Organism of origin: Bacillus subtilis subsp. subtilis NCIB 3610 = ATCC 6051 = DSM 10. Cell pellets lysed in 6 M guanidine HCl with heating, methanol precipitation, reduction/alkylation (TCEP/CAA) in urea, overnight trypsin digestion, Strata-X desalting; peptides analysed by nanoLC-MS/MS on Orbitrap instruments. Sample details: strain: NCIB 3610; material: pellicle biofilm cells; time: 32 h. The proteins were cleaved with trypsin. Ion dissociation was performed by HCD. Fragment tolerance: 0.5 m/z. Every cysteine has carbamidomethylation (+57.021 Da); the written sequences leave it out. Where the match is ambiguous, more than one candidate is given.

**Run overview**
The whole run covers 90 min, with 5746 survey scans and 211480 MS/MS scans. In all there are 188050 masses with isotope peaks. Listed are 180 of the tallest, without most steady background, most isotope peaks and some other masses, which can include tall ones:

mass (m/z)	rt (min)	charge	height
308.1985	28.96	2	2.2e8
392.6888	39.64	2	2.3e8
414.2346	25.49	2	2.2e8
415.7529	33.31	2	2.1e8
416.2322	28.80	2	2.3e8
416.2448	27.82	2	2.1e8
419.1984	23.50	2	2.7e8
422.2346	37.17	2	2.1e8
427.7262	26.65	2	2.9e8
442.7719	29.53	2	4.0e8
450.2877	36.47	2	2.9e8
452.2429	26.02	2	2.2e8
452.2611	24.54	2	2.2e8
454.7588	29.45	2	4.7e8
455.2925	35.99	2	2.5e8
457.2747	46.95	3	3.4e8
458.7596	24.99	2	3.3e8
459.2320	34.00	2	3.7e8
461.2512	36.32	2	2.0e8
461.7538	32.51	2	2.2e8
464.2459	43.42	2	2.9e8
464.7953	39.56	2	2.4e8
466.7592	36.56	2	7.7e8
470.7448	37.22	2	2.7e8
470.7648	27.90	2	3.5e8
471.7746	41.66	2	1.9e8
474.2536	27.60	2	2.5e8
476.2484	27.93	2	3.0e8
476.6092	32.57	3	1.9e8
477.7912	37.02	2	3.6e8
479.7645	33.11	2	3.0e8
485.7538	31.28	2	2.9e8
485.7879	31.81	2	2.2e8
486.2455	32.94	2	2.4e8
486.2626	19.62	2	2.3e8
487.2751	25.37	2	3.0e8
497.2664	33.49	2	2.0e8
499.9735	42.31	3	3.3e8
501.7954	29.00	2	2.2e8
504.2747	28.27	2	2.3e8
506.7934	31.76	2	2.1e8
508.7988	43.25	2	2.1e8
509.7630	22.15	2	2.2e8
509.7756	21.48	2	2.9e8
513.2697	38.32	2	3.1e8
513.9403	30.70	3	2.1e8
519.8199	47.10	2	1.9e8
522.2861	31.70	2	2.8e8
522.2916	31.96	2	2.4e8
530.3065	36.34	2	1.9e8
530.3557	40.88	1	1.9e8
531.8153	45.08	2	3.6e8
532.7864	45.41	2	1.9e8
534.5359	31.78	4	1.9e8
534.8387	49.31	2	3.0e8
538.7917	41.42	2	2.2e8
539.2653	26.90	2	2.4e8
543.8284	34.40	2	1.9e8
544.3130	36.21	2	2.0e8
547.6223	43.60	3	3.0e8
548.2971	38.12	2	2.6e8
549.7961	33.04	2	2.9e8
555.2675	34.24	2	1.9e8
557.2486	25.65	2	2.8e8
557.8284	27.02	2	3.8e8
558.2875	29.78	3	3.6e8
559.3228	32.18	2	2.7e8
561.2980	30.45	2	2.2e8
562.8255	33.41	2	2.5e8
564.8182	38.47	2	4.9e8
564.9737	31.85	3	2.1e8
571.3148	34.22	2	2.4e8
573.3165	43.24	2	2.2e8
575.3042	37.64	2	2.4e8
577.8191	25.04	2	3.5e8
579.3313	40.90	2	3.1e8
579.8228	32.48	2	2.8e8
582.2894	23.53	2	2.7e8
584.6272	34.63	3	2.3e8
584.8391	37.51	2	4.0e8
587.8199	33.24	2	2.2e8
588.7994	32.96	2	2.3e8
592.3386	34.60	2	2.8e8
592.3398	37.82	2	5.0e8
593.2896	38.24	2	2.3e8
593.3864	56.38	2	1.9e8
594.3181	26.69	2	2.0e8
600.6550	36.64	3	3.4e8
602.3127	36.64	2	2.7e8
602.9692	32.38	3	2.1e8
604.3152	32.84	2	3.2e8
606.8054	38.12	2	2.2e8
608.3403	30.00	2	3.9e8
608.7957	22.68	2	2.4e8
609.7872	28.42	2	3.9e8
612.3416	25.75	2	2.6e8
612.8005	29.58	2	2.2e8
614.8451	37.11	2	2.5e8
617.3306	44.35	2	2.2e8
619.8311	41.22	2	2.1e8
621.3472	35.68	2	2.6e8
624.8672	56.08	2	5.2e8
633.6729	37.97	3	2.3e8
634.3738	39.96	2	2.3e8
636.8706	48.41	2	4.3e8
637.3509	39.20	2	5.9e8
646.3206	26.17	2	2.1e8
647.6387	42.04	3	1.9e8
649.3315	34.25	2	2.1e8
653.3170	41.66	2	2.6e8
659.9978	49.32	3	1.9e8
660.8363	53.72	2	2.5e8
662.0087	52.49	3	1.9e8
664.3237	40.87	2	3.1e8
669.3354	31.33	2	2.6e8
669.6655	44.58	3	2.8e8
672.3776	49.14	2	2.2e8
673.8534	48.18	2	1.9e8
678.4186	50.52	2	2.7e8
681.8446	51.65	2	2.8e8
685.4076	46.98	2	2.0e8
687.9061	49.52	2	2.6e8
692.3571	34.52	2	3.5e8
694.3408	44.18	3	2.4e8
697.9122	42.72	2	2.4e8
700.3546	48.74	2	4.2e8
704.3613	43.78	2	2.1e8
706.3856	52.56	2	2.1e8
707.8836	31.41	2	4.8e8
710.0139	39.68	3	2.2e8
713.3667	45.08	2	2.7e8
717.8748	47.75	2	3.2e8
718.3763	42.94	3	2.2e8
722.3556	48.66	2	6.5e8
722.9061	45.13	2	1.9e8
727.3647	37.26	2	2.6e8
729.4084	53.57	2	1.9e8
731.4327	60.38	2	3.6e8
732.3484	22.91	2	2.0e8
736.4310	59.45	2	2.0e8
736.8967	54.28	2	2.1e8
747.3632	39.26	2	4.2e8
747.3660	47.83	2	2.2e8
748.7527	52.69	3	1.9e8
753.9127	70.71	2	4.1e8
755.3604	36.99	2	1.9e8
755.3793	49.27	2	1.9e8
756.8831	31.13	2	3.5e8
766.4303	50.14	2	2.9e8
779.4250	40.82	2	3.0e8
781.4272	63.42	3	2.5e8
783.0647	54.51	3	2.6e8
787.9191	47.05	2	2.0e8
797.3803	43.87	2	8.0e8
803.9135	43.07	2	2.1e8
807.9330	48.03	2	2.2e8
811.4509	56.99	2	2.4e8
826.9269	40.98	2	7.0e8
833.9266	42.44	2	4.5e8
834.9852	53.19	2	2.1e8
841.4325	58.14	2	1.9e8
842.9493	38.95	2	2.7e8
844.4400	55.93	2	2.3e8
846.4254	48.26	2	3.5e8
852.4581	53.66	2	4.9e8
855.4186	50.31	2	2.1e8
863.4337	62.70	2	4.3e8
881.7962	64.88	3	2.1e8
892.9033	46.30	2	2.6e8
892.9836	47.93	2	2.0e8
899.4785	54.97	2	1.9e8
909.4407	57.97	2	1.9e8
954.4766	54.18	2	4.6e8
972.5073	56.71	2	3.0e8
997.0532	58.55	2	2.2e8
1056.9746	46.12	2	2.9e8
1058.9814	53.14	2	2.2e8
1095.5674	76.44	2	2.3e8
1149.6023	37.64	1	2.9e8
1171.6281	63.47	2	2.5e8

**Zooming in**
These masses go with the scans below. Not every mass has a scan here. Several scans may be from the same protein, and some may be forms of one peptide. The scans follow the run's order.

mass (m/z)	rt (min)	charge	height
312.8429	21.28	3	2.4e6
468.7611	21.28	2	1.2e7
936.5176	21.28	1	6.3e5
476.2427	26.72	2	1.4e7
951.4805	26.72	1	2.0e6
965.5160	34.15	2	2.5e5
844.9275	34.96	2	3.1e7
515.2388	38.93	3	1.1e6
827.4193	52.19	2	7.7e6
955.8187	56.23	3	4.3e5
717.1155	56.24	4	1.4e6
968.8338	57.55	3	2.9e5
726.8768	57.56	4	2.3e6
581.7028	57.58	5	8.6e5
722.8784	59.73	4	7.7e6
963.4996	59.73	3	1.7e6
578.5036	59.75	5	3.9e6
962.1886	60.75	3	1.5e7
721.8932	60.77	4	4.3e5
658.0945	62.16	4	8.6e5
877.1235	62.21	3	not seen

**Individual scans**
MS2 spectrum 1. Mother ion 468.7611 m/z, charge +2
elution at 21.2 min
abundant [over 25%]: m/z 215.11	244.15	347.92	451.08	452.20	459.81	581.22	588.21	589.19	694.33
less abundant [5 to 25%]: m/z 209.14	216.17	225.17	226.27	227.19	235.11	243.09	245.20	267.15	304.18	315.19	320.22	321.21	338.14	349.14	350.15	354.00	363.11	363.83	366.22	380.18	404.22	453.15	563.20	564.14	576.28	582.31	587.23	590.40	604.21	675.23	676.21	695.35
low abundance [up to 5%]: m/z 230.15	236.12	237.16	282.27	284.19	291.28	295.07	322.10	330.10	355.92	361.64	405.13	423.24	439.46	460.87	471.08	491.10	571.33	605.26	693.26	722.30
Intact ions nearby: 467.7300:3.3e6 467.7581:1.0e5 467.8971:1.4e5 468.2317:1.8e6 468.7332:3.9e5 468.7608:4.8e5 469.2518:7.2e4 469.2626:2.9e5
Annotation:
m/z 459.81: p-H2O²⁺
m/z 215.11: a(2)
m/z 694.33: y(6)
m/z 244.15: y(2)
m/z 347.92: y(6)²⁺
m/z 581.22: y(5)
m/z 452.20: y(4)
m/z 243.09: b(2)
m/z 315.19: y(3)
m/z 338.14: b(3)-H2O
m/z 604.21: b(5)-H2O
m/z 675.23: b(6)-H2O
m/z 695.35: y(6) isotope
m/z 225.17: b(2)-H2O
m/z 563.20: y(5)-H2O
m/z 453.15: y(4) isotope
m/z 676.21: b(6)-H2O isotope
m/z 582.31: y(5) isotope
m/z 693.26: b(6)
m/z 605.26: b(5)-H2O isotope
Candidates:
  ELLEHAPK (confidence 99%)

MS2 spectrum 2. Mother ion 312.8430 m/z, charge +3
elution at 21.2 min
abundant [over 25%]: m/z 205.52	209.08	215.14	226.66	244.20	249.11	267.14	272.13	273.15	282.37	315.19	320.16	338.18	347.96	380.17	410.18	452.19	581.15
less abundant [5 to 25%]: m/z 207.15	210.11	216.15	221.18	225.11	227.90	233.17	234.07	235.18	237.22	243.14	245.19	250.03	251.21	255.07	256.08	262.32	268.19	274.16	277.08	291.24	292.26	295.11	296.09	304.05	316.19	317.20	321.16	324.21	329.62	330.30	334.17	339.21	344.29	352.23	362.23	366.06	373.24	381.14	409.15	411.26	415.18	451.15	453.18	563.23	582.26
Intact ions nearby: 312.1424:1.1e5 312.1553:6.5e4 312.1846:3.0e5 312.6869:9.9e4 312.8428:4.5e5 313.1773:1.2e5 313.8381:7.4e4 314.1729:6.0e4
The same neutral mass as scan 1, at another charge and at about the same time. The peaks in common include scan 1's y(2), y(3), y(4), y(5) and y(6)²⁺.
Annotation:
m/z 244.20: y(2)
m/z 226.66: y(4)²⁺
m/z 347.96: y(6)²⁺
m/z 215.14: a(2)
m/z 315.19: y(3)
m/z 452.19: y(4)
m/z 581.15: y(5)
m/z 291.24: y(5)²⁺
m/z 243.14: b(2) or b(4)²⁺
m/z 225.11: b(2)-H2O
m/z 582.26: y(5) isotope
m/z 453.18: y(4) isotope
Candidates:
  ELLEHAPK (confidence 98%)

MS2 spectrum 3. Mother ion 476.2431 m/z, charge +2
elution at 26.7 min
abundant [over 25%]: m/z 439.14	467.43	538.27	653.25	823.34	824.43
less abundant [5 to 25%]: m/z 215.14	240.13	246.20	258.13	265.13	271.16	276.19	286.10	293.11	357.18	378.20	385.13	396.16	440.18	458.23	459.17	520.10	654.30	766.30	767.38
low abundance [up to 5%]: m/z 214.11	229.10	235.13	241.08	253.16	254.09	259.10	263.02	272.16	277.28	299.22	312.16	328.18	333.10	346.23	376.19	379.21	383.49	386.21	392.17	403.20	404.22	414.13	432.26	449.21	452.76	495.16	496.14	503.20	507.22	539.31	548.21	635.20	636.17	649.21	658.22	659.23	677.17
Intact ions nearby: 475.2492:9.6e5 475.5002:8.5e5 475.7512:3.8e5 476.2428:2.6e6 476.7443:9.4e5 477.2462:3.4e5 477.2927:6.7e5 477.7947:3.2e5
Annotation:
m/z 823.34: y(7)
m/z 653.25: y(5)
m/z 439.14: y(3)
m/z 538.27: y(4)
m/z 824.43: y(7) isotope
m/z 467.43: p-H2O²⁺
m/z 276.19: y(2)
m/z 258.13: y(2)-H2O
m/z 654.30: y(5) isotope
m/z 271.16: a(4)
m/z 766.30: y(6)
m/z 440.18: y(3) isotope
m/z 767.38: y(6) isotope
m/z 396.16: b(5)-H2O
m/z 495.16: b(6)-H2O
m/z 539.31: y(4) isotope
m/z 299.22: b(4)
m/z 658.22: b(7)-H2O
m/z 635.20: y(5)-H2O
m/z 414.13: b(5)
Candidates:
  GAGLDVYEK (confidence 95%)

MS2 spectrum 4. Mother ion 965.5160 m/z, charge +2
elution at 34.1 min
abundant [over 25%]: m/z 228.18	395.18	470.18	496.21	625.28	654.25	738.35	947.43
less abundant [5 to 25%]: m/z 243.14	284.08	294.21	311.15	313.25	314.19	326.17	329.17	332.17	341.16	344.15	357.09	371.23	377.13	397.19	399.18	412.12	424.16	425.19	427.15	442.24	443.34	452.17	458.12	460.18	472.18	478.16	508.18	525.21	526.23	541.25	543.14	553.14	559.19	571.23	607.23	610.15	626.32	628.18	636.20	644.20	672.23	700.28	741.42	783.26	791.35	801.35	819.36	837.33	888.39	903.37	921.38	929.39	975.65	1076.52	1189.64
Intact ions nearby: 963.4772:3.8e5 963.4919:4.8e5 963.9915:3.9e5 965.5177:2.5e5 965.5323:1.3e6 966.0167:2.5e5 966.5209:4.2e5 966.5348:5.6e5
Annotation:
m/z 625.28: y(6)-H2O
m/z 571.23: b(5)
m/z 442.24: b(4)
m/z 1189.64: y(12)
m/z 1076.52: y(11)
m/z 371.23: b(3)
m/z 424.16: b(4)-H2O
m/z 443.34: b(4) isotope
m/z 888.39: y(9)
m/z 628.18: b(6)
m/z 472.18: y(4)-NH3
m/z 741.42: b(7)
Candidates:
  LKEAEGLLTSGTSGPSINR (confidence 98%)

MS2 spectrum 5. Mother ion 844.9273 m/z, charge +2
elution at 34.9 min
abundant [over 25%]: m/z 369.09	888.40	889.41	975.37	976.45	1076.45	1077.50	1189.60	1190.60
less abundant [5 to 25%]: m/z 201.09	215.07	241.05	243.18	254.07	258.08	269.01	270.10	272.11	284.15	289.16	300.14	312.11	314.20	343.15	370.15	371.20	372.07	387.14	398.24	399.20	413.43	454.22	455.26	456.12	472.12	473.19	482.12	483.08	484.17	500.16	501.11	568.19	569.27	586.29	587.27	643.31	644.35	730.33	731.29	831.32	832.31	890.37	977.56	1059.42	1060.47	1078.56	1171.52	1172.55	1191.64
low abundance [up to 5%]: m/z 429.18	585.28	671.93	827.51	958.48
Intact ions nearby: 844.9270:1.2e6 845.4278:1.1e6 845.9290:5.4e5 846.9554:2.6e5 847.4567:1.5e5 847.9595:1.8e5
Against scan 4, the neutral mass is about 241.18 Da lighter. Shared peaks include that scan's y(9), y(11) and y(12). Moved by the same mass: that scan's b(4) to 201.09 (b(2) here), b(6) to 387.14 (b(4) here), b(7) to 500.16 (b(5) here).
Annotation:
m/z 1076.45: y(11)
m/z 975.37: y(10)
m/z 888.40: y(9)
m/z 369.09: b(4)-H2O
m/z 1189.60: y(12)
m/z 472.12: a(5) or y(4)-NH3
m/z 730.33: y(7)
m/z 643.31: y(6)
m/z 586.29: y(5)
m/z 289.16: y(2)
m/z 482.12: b(5)-H2O
m/z 312.11: b(3)-H2O
m/z 201.09: b(2)
m/z 831.32: y(8)
m/z 500.16: b(5)
m/z 1172.55: y(12)-NH3 or a(13)
m/z 1059.42: y(11)-NH3
m/z 387.14: b(4)
m/z 272.11: y(2)-NH3
m/z 1060.47: y(11)-NH3 isotope
m/z 569.27: y(5)-NH3
m/z 568.19: y(5)-H2O
m/z 1171.52: y(12)-H2O
m/z 958.48: y(10)-NH3
m/z 585.28: a(6)
Candidates:
  EAEGLLTSGTSGPSINR (confidence 99%)

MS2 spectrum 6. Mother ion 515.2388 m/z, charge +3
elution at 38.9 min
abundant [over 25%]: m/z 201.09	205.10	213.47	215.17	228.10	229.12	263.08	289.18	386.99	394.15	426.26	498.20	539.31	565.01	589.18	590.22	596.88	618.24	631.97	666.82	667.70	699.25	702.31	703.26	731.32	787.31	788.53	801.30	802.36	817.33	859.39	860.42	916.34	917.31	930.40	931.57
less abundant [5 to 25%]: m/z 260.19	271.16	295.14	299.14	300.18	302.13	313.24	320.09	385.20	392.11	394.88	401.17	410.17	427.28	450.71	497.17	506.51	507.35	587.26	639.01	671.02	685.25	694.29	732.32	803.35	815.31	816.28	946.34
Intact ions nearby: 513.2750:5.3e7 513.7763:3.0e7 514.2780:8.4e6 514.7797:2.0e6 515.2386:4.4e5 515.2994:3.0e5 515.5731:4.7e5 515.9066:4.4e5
Annotation:
m/z 702.31: y(5)
m/z 589.18: y(4)
m/z 426.26: y(3)
m/z 699.25: y(11)²⁺
m/z 596.88: y(9)²⁺
m/z 703.26: y(5) isotope
m/z 205.10: b(2)
m/z 289.18: y(2)
m/z 801.30: y(6)
m/z 590.22: y(4) isotope
m/z 930.40: y(7)
m/z 539.31: y(8)²⁺
m/z 427.28: y(3) isotope
m/z 401.17: y(6)²⁺
m/z 685.25: b(11)²⁺ or y(5)-NH3
m/z 295.14: y(4)²⁺
m/z 271.16: y(2)-H2O
Candidates:
  FGFDM[Oxidation]EVLYHNR (confidence 99%)

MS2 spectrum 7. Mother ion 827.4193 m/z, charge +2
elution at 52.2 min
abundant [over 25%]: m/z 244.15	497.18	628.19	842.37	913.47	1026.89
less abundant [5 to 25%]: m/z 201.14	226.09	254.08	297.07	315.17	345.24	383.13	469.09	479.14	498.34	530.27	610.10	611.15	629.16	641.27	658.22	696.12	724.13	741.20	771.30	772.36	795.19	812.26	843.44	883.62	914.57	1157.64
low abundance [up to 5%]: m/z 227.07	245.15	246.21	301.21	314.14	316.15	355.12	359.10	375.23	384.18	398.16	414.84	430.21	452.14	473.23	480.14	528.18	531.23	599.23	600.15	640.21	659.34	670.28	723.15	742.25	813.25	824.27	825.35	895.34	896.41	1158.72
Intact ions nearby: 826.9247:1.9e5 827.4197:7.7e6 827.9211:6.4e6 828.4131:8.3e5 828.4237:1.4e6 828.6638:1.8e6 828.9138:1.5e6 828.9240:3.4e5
Annotation:
m/z 628.19: b(6)
m/z 913.47: y(9)
m/z 497.18: b(5)
m/z 1026.89: y(10)
m/z 842.37: y(8)
m/z 244.15: y(2)
m/z 771.30: y(7)
m/z 658.22: y(6)
m/z 530.27: y(5)
m/z 741.20: b(7)
m/z 629.16: b(6) isotope
m/z 345.24: y(3)
m/z 812.26: b(8)
m/z 914.57: y(9) isotope
m/z 843.44: y(8) isotope
m/z 226.09: a(3) or y(2)-H2O
m/z 383.13: b(4)
m/z 498.34: b(5) isotope
m/z 1157.64: y(11)
m/z 641.27: y(6)-NH3
m/z 479.14: b(5)-H2O
m/z 772.36: y(7) isotope
m/z 610.10: b(6)-H2O
m/z 254.08: b(3)
m/z 724.13: b(7)-NH3
m/z 469.09: a(5)
m/z 896.41: y(9)-NH3
m/z 813.25: b(8) isotope
m/z 1158.72: y(11) isotope
m/z 659.34: y(6) isotope
m/z 742.25: b(7) isotope
m/z 384.18: b(4) isotope
m/z 531.23: y(5) isotope
m/z 355.12: a(4)
m/z 723.15: b(7)-H2O
m/z 473.23: y(4)
Candidates:
  [Gln->pyro-Glu]-QAAENMLAAIQGQTPK (confidence 50%)
  [Gln->pyro-Glu]-QAAENMIAAIQGQTPK (confidence 50%)
The sequence fits with Ile and with Leu.

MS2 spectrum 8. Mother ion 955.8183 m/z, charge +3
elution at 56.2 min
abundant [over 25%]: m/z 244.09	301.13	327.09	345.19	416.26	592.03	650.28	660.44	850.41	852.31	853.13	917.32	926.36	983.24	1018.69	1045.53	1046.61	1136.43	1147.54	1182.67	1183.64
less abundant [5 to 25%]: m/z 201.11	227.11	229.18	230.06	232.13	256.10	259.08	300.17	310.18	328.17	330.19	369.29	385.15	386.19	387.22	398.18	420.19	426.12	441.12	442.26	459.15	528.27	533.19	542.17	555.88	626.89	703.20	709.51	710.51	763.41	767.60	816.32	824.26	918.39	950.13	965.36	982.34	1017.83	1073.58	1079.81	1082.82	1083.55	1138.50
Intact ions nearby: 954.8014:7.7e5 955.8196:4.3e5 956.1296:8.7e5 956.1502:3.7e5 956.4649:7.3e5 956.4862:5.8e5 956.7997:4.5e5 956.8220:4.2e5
Annotation:
m/z 926.36: y(17)²⁺
m/z 345.19: b(3) or y(3)-H2O
m/z 1147.54: y(21)²⁺
m/z 244.09: b(2)
m/z 327.09: b(3)-H2O
m/z 1182.67: y(11)
m/z 1045.53: y(10)
m/z 1183.64: y(11) isotope
m/z 592.03: y(11)²⁺
m/z 416.26: a(4) or b(7)²⁺
m/z 1046.61: y(10) isotope
m/z 852.31: y(16)²⁺
m/z 660.44: y(12)²⁺
m/z 1082.82: y(20)²⁺
m/z 420.19: y(4)
m/z 533.19: y(5)
m/z 767.60: y(14)²⁺
m/z 824.26: y(15)²⁺
m/z 232.13: y(2)
m/z 816.32: y(8) or b(22)³⁺
m/z 950.13: p-H2O³⁺
Candidates:
  WGTVEEEALFGIDVHHQTLGIIGMGR (confidence 99%)

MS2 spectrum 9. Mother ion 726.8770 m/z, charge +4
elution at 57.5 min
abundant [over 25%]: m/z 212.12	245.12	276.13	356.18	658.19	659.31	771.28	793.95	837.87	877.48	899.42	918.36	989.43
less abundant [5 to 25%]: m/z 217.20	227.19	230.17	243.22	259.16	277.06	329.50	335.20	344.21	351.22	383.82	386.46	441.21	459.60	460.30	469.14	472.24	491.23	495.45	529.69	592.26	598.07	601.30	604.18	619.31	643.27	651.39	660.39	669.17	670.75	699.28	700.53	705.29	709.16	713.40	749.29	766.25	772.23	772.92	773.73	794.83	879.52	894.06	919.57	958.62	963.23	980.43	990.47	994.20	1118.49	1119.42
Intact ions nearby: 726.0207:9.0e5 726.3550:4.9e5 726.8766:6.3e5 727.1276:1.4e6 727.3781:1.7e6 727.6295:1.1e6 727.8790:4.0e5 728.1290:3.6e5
Annotation:
m/z 658.19: y(5)
m/z 837.87: b(14)²⁺
m/z 793.95: y(13)²⁺
m/z 877.48: y(22)³⁺
m/z 771.28: y(6)
m/z 899.42: y(15)²⁺
m/z 276.13: b(2)
m/z 918.36: y(7)
m/z 989.43: y(8)
m/z 356.18: b(3)-NH3
m/z 659.31: y(5) isotope
m/z 472.24: y(3)
m/z 1118.49: y(9)
m/z 879.52: b(7)
m/z 495.45: y(8)²⁺
m/z 990.47: y(8) isotope
m/z 619.31: b(5)
m/z 601.30: y(4) or b(5)-H2O
m/z 772.23: y(6) isotope
m/z 335.20: y(2)
m/z 994.20: b(17)²⁺
m/z 772.92: b(13)²⁺
m/z 894.06: b(15)²⁺
m/z 963.23: y(16)²⁺
m/z 1119.42: y(9) isotope
m/z 980.43: b(8)
m/z 958.62: b(16)²⁺
m/z 383.82: b(6)²⁺
Candidates:
  M[Oxidation]KPFVFITKPIPEEIEAFIGEHCR (confidence 99%)

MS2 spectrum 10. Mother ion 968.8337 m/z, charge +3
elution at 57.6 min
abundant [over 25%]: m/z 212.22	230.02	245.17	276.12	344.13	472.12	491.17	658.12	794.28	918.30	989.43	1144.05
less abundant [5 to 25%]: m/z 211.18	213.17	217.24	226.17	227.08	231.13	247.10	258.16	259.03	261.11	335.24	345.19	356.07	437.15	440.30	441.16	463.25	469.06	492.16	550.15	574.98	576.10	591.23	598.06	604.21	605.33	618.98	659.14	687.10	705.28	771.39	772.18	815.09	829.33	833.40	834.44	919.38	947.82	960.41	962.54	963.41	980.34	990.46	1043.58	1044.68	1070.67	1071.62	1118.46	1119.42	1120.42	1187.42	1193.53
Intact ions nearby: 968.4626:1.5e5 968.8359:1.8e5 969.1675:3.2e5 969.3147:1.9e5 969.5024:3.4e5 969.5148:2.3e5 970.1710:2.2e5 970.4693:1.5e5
Same neutral mass as scan 9, in a different charge state and at about the same time. Shared peaks include that scan's y(2), y(3), y(5), y(6), y(7), y(8), y(9) and y(13)²⁺.
Annotation:
m/z 276.12: b(2)
m/z 794.28: y(13)²⁺
m/z 658.12: y(5)
m/z 472.12: y(3)
m/z 989.43: y(8)
m/z 918.30: y(7)
m/z 356.07: b(3)-NH3
m/z 1118.46: y(9)
m/z 771.39: y(6)
m/z 1119.42: y(9) isotope
m/z 659.14: y(5) isotope
m/z 990.46: y(8) isotope
m/z 919.38: y(7) isotope
m/z 259.03: b(2)-NH3
m/z 440.30: b(7)²⁺
m/z 1193.53: y(20)²⁺
m/z 258.16: b(2)-H2O
m/z 980.34: b(8)
m/z 335.24: y(2)
Candidates:
  M[Oxidation]KPFVFITKPIPEEIEAFIGEHCR (confidence 99%)

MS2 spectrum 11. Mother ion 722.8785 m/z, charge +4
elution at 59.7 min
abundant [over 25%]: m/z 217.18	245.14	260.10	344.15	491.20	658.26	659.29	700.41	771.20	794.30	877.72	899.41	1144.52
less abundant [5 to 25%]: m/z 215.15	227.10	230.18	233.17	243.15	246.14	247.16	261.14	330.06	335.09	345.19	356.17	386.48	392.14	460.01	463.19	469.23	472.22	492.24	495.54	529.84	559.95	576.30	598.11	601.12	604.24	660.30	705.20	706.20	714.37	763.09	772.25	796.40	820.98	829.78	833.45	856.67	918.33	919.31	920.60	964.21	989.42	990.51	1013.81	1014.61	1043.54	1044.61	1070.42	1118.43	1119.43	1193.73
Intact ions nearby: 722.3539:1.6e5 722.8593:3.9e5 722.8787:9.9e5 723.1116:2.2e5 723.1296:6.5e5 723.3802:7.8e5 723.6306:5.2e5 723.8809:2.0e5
Compared with scan 9, the neutral mass is about 15.99 Da lighter. The peaks in common include that scan's y(3), y(5), y(6), y(7), y(8), y(9), y(13)²⁺ and y(15)²⁺. Shifted by that mass: scan 9's b(2) to 260.10.
Annotation:
m/z 658.26: y(5)
m/z 794.30: y(13)²⁺
m/z 899.41: y(15)²⁺
m/z 700.41: b(12)²⁺
m/z 771.20: y(6)
m/z 260.10: b(2)
m/z 659.29: y(5) isotope
m/z 1144.52: b(20)²⁺
m/z 918.33: y(7)
m/z 989.42: y(8)
m/z 472.22: y(3)
m/z 990.51: y(8) isotope
m/z 772.25: y(6) isotope
m/z 1118.43: y(9)
m/z 1013.81: y(17)²⁺
m/z 559.95: y(9)²⁺
m/z 601.12: y(4)
m/z 335.09: y(2)
Candidates:
  MKPFVFITKPIPEEIEAFIGEHCR (confidence 99%)

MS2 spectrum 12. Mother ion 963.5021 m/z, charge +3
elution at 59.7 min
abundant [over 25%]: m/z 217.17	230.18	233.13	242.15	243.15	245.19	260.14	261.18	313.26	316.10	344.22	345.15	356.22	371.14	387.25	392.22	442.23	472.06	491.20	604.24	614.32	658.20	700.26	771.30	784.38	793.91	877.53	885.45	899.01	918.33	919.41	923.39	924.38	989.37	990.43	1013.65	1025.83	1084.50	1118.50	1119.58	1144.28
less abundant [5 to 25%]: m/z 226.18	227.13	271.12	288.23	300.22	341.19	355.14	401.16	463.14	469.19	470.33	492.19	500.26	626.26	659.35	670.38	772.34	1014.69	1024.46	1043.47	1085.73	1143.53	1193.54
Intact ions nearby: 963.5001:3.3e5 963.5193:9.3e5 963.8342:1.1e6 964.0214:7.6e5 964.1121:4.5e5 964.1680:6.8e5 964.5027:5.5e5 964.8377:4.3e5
The same neutral mass as scan 11, in a different charge state and at about the same time. Recurring here: that scan's y(5), y(6), y(7), y(8), y(9), y(13)²⁺, y(15)²⁺ and y(17)²⁺.
Annotation:
m/z 658.20: y(5)
m/z 793.91: y(13)²⁺
m/z 771.30: y(6)
m/z 472.06: y(3)
m/z 1118.50: y(9)
m/z 989.37: y(8)
m/z 1013.65: y(17)²⁺
m/z 700.26: b(12)²⁺
m/z 918.33: y(7)
m/z 990.43: y(8) isotope
m/z 1119.58: y(9) isotope
m/z 260.14: b(2)
m/z 899.01: y(15)²⁺
m/z 1193.54: y(20)²⁺
m/z 1143.53: y(19)²⁺
m/z 772.34: y(6) isotope
m/z 659.35: y(5) isotope
Candidates:
  MKPFVFITKPIPEEIEAFIGEHCR (confidence 99%)

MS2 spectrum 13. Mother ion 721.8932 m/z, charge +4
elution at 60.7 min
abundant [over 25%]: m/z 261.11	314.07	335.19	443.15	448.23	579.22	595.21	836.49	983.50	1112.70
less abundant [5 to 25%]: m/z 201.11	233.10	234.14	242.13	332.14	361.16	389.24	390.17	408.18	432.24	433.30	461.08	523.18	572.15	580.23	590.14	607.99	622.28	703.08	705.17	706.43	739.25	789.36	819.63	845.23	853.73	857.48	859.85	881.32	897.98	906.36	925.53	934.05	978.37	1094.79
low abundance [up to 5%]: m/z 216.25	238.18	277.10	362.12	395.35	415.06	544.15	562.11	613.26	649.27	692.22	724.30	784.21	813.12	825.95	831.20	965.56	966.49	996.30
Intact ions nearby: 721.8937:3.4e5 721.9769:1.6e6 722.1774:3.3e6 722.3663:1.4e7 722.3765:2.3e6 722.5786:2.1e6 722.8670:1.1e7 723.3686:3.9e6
Annotation:
m/z 201.11: y(2)-NH3
m/z 739.25: y(21)³⁺
m/z 789.36: b(14)²⁺
m/z 966.49: a(9)
Candidates:
  EPVTQDNPLLQLDNVTLLPHIGSATAK (confidence 90%)

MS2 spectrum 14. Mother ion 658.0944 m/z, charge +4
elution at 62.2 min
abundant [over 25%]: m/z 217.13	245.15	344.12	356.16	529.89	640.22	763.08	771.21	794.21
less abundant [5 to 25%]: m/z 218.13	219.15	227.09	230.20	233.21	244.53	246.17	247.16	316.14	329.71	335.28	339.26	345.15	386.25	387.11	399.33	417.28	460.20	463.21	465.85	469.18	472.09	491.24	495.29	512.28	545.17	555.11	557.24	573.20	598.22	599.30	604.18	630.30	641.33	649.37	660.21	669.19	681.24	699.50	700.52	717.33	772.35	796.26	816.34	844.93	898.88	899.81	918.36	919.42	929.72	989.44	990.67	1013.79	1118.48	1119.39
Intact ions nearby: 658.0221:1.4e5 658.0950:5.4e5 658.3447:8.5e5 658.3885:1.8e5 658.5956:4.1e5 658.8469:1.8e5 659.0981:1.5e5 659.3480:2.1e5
Compared with scan 12, this peptide measures about 259.14 Da lighter. The peaks in common include scan 12's y(3), y(6), y(7), y(8), y(9), y(13)²⁺, y(15)²⁺ and y(17)²⁺.
Annotation:
m/z 794.21: y(13)²⁺
m/z 245.15: b(2)
m/z 217.13: a(2)
m/z 344.12: b(3)
m/z 529.89: y(13)³⁺
m/z 640.22: y(5)-H2O
m/z 771.21: y(6)
m/z 472.09: y(3)
m/z 989.44: y(8)
m/z 491.24: b(4)
m/z 918.36: y(7)
m/z 1118.48: y(9)
m/z 329.71: y(5)²⁺
m/z 641.33: y(5)-H2O isotope
m/z 898.88: y(15)²⁺
m/z 495.29: y(8)²⁺
m/z 227.09: b(2)-H2O
m/z 772.35: y(6) isotope
m/z 417.28: b(7)²⁺
m/z 386.25: y(6)²⁺
m/z 463.21: a(4)
m/z 681.24: y(11)²⁺
m/z 919.42: y(7) isotope
m/z 316.14: a(3)
m/z 1013.79: y(17)²⁺
m/z 465.85: b(8)²⁺
m/z 1119.39: y(9) isotope
Candidates:
  PFVFITKPIPEEIEAFIGEHCR (confidence 99%)

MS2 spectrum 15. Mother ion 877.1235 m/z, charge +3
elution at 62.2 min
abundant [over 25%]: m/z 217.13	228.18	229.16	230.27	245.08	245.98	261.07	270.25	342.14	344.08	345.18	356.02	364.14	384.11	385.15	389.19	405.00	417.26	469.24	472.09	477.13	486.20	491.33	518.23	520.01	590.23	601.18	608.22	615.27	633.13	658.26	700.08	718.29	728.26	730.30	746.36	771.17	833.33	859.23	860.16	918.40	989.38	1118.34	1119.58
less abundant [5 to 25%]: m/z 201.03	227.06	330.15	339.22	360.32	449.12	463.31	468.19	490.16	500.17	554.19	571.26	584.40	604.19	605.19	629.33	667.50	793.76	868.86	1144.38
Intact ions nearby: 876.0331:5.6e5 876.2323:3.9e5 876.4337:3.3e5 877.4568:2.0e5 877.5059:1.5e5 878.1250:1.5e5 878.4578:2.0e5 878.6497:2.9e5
The same neutral mass as scan 14, in a different charge state and at about the same time. Recurring here: scan 14's b(3), b(7)²⁺, y(3), y(6), y(7), y(8), y(9) and y(13)²⁺.
Annotation:
m/z 245.08: b(2)
m/z 217.13: a(2)
m/z 344.08: b(3)
m/z 658.26: y(5)
m/z 833.33: b(7)
m/z 771.17: y(6)
m/z 1118.34: y(9)
m/z 417.26: b(7)²⁺
m/z 989.38: y(8)
m/z 918.40: y(7)
m/z 601.18: y(4)
m/z 700.08: b(12)²⁺
m/z 472.09: y(3)
m/z 793.76: y(13)²⁺
m/z 227.06: b(2)-H2O
m/z 604.19: b(5)
Candidates:
  PFVFITKPIPEEIEAFIGEHCR (confidence 99%)

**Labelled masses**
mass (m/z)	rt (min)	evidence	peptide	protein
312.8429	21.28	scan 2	ELLEHAPK	yvcT
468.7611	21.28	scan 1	ELLEHAPK	yvcT
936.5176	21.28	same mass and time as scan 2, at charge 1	ELLEHAPK	yvcT
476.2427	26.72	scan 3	GAGLDVYEK	yvcT
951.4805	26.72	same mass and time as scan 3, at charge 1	GAGLDVYEK	yvcT
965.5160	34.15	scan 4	LKEAEGLLTSGTSGPSINR	yvcT
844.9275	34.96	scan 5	EAEGLLTSGTSGPSINR	yvcT
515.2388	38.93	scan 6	FGFDM[Oxidation]EVLYHNR	yvcT
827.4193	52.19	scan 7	[Gln->pyro-Glu]-QAAENMLAAIQGQTPK (I or L uncertain)	yvcT
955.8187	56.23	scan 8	WGTVEEEALFGIDVHHQTLGIIGMGR	yvcT
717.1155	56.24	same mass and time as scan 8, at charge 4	WGTVEEEALFGIDVHHQTLGIIGMGR	yvcT
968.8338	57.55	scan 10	M[Oxidation]KPFVFITKPIPEEIEAFIGEHCR	a variant or close relative of yvcT
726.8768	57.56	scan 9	M[Oxidation]KPFVFITKPIPEEIEAFIGEHCR	a variant or close relative of yvcT
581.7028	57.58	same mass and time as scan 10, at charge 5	M[Oxidation]KPFVFITKPIPEEIEAFIGEHCR	a variant or close relative of yvcT
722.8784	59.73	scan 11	MKPFVFITKPIPEEIEAFIGEHCR	a variant or close relative of yvcT
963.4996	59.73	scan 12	MKPFVFITKPIPEEIEAFIGEHCR	a variant or close relative of yvcT
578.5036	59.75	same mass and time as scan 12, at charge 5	MKPFVFITKPIPEEIEAFIGEHCR	a variant or close relative of yvcT
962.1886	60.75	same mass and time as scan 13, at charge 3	EPVTQDNPLLQLDNVTLLPHIGSATAK	yvcT
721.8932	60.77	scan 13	EPVTQDNPLLQLDNVTLLPHIGSATAK	yvcT
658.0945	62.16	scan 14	PFVFITKPIPEEIEAFIGEHCR	yvcT
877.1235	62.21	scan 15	PFVFITKPIPEEIEAFIGEHCR	yvcT

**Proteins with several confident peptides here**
- Scans 1, 2, 3, 4, 5, 6, 7, 8, 9, 10, 11, 12, 13, 14 and 15: 10 peptides of Probable 2-ketogluconate reductase (yvcT, O32264) or of its close relatives.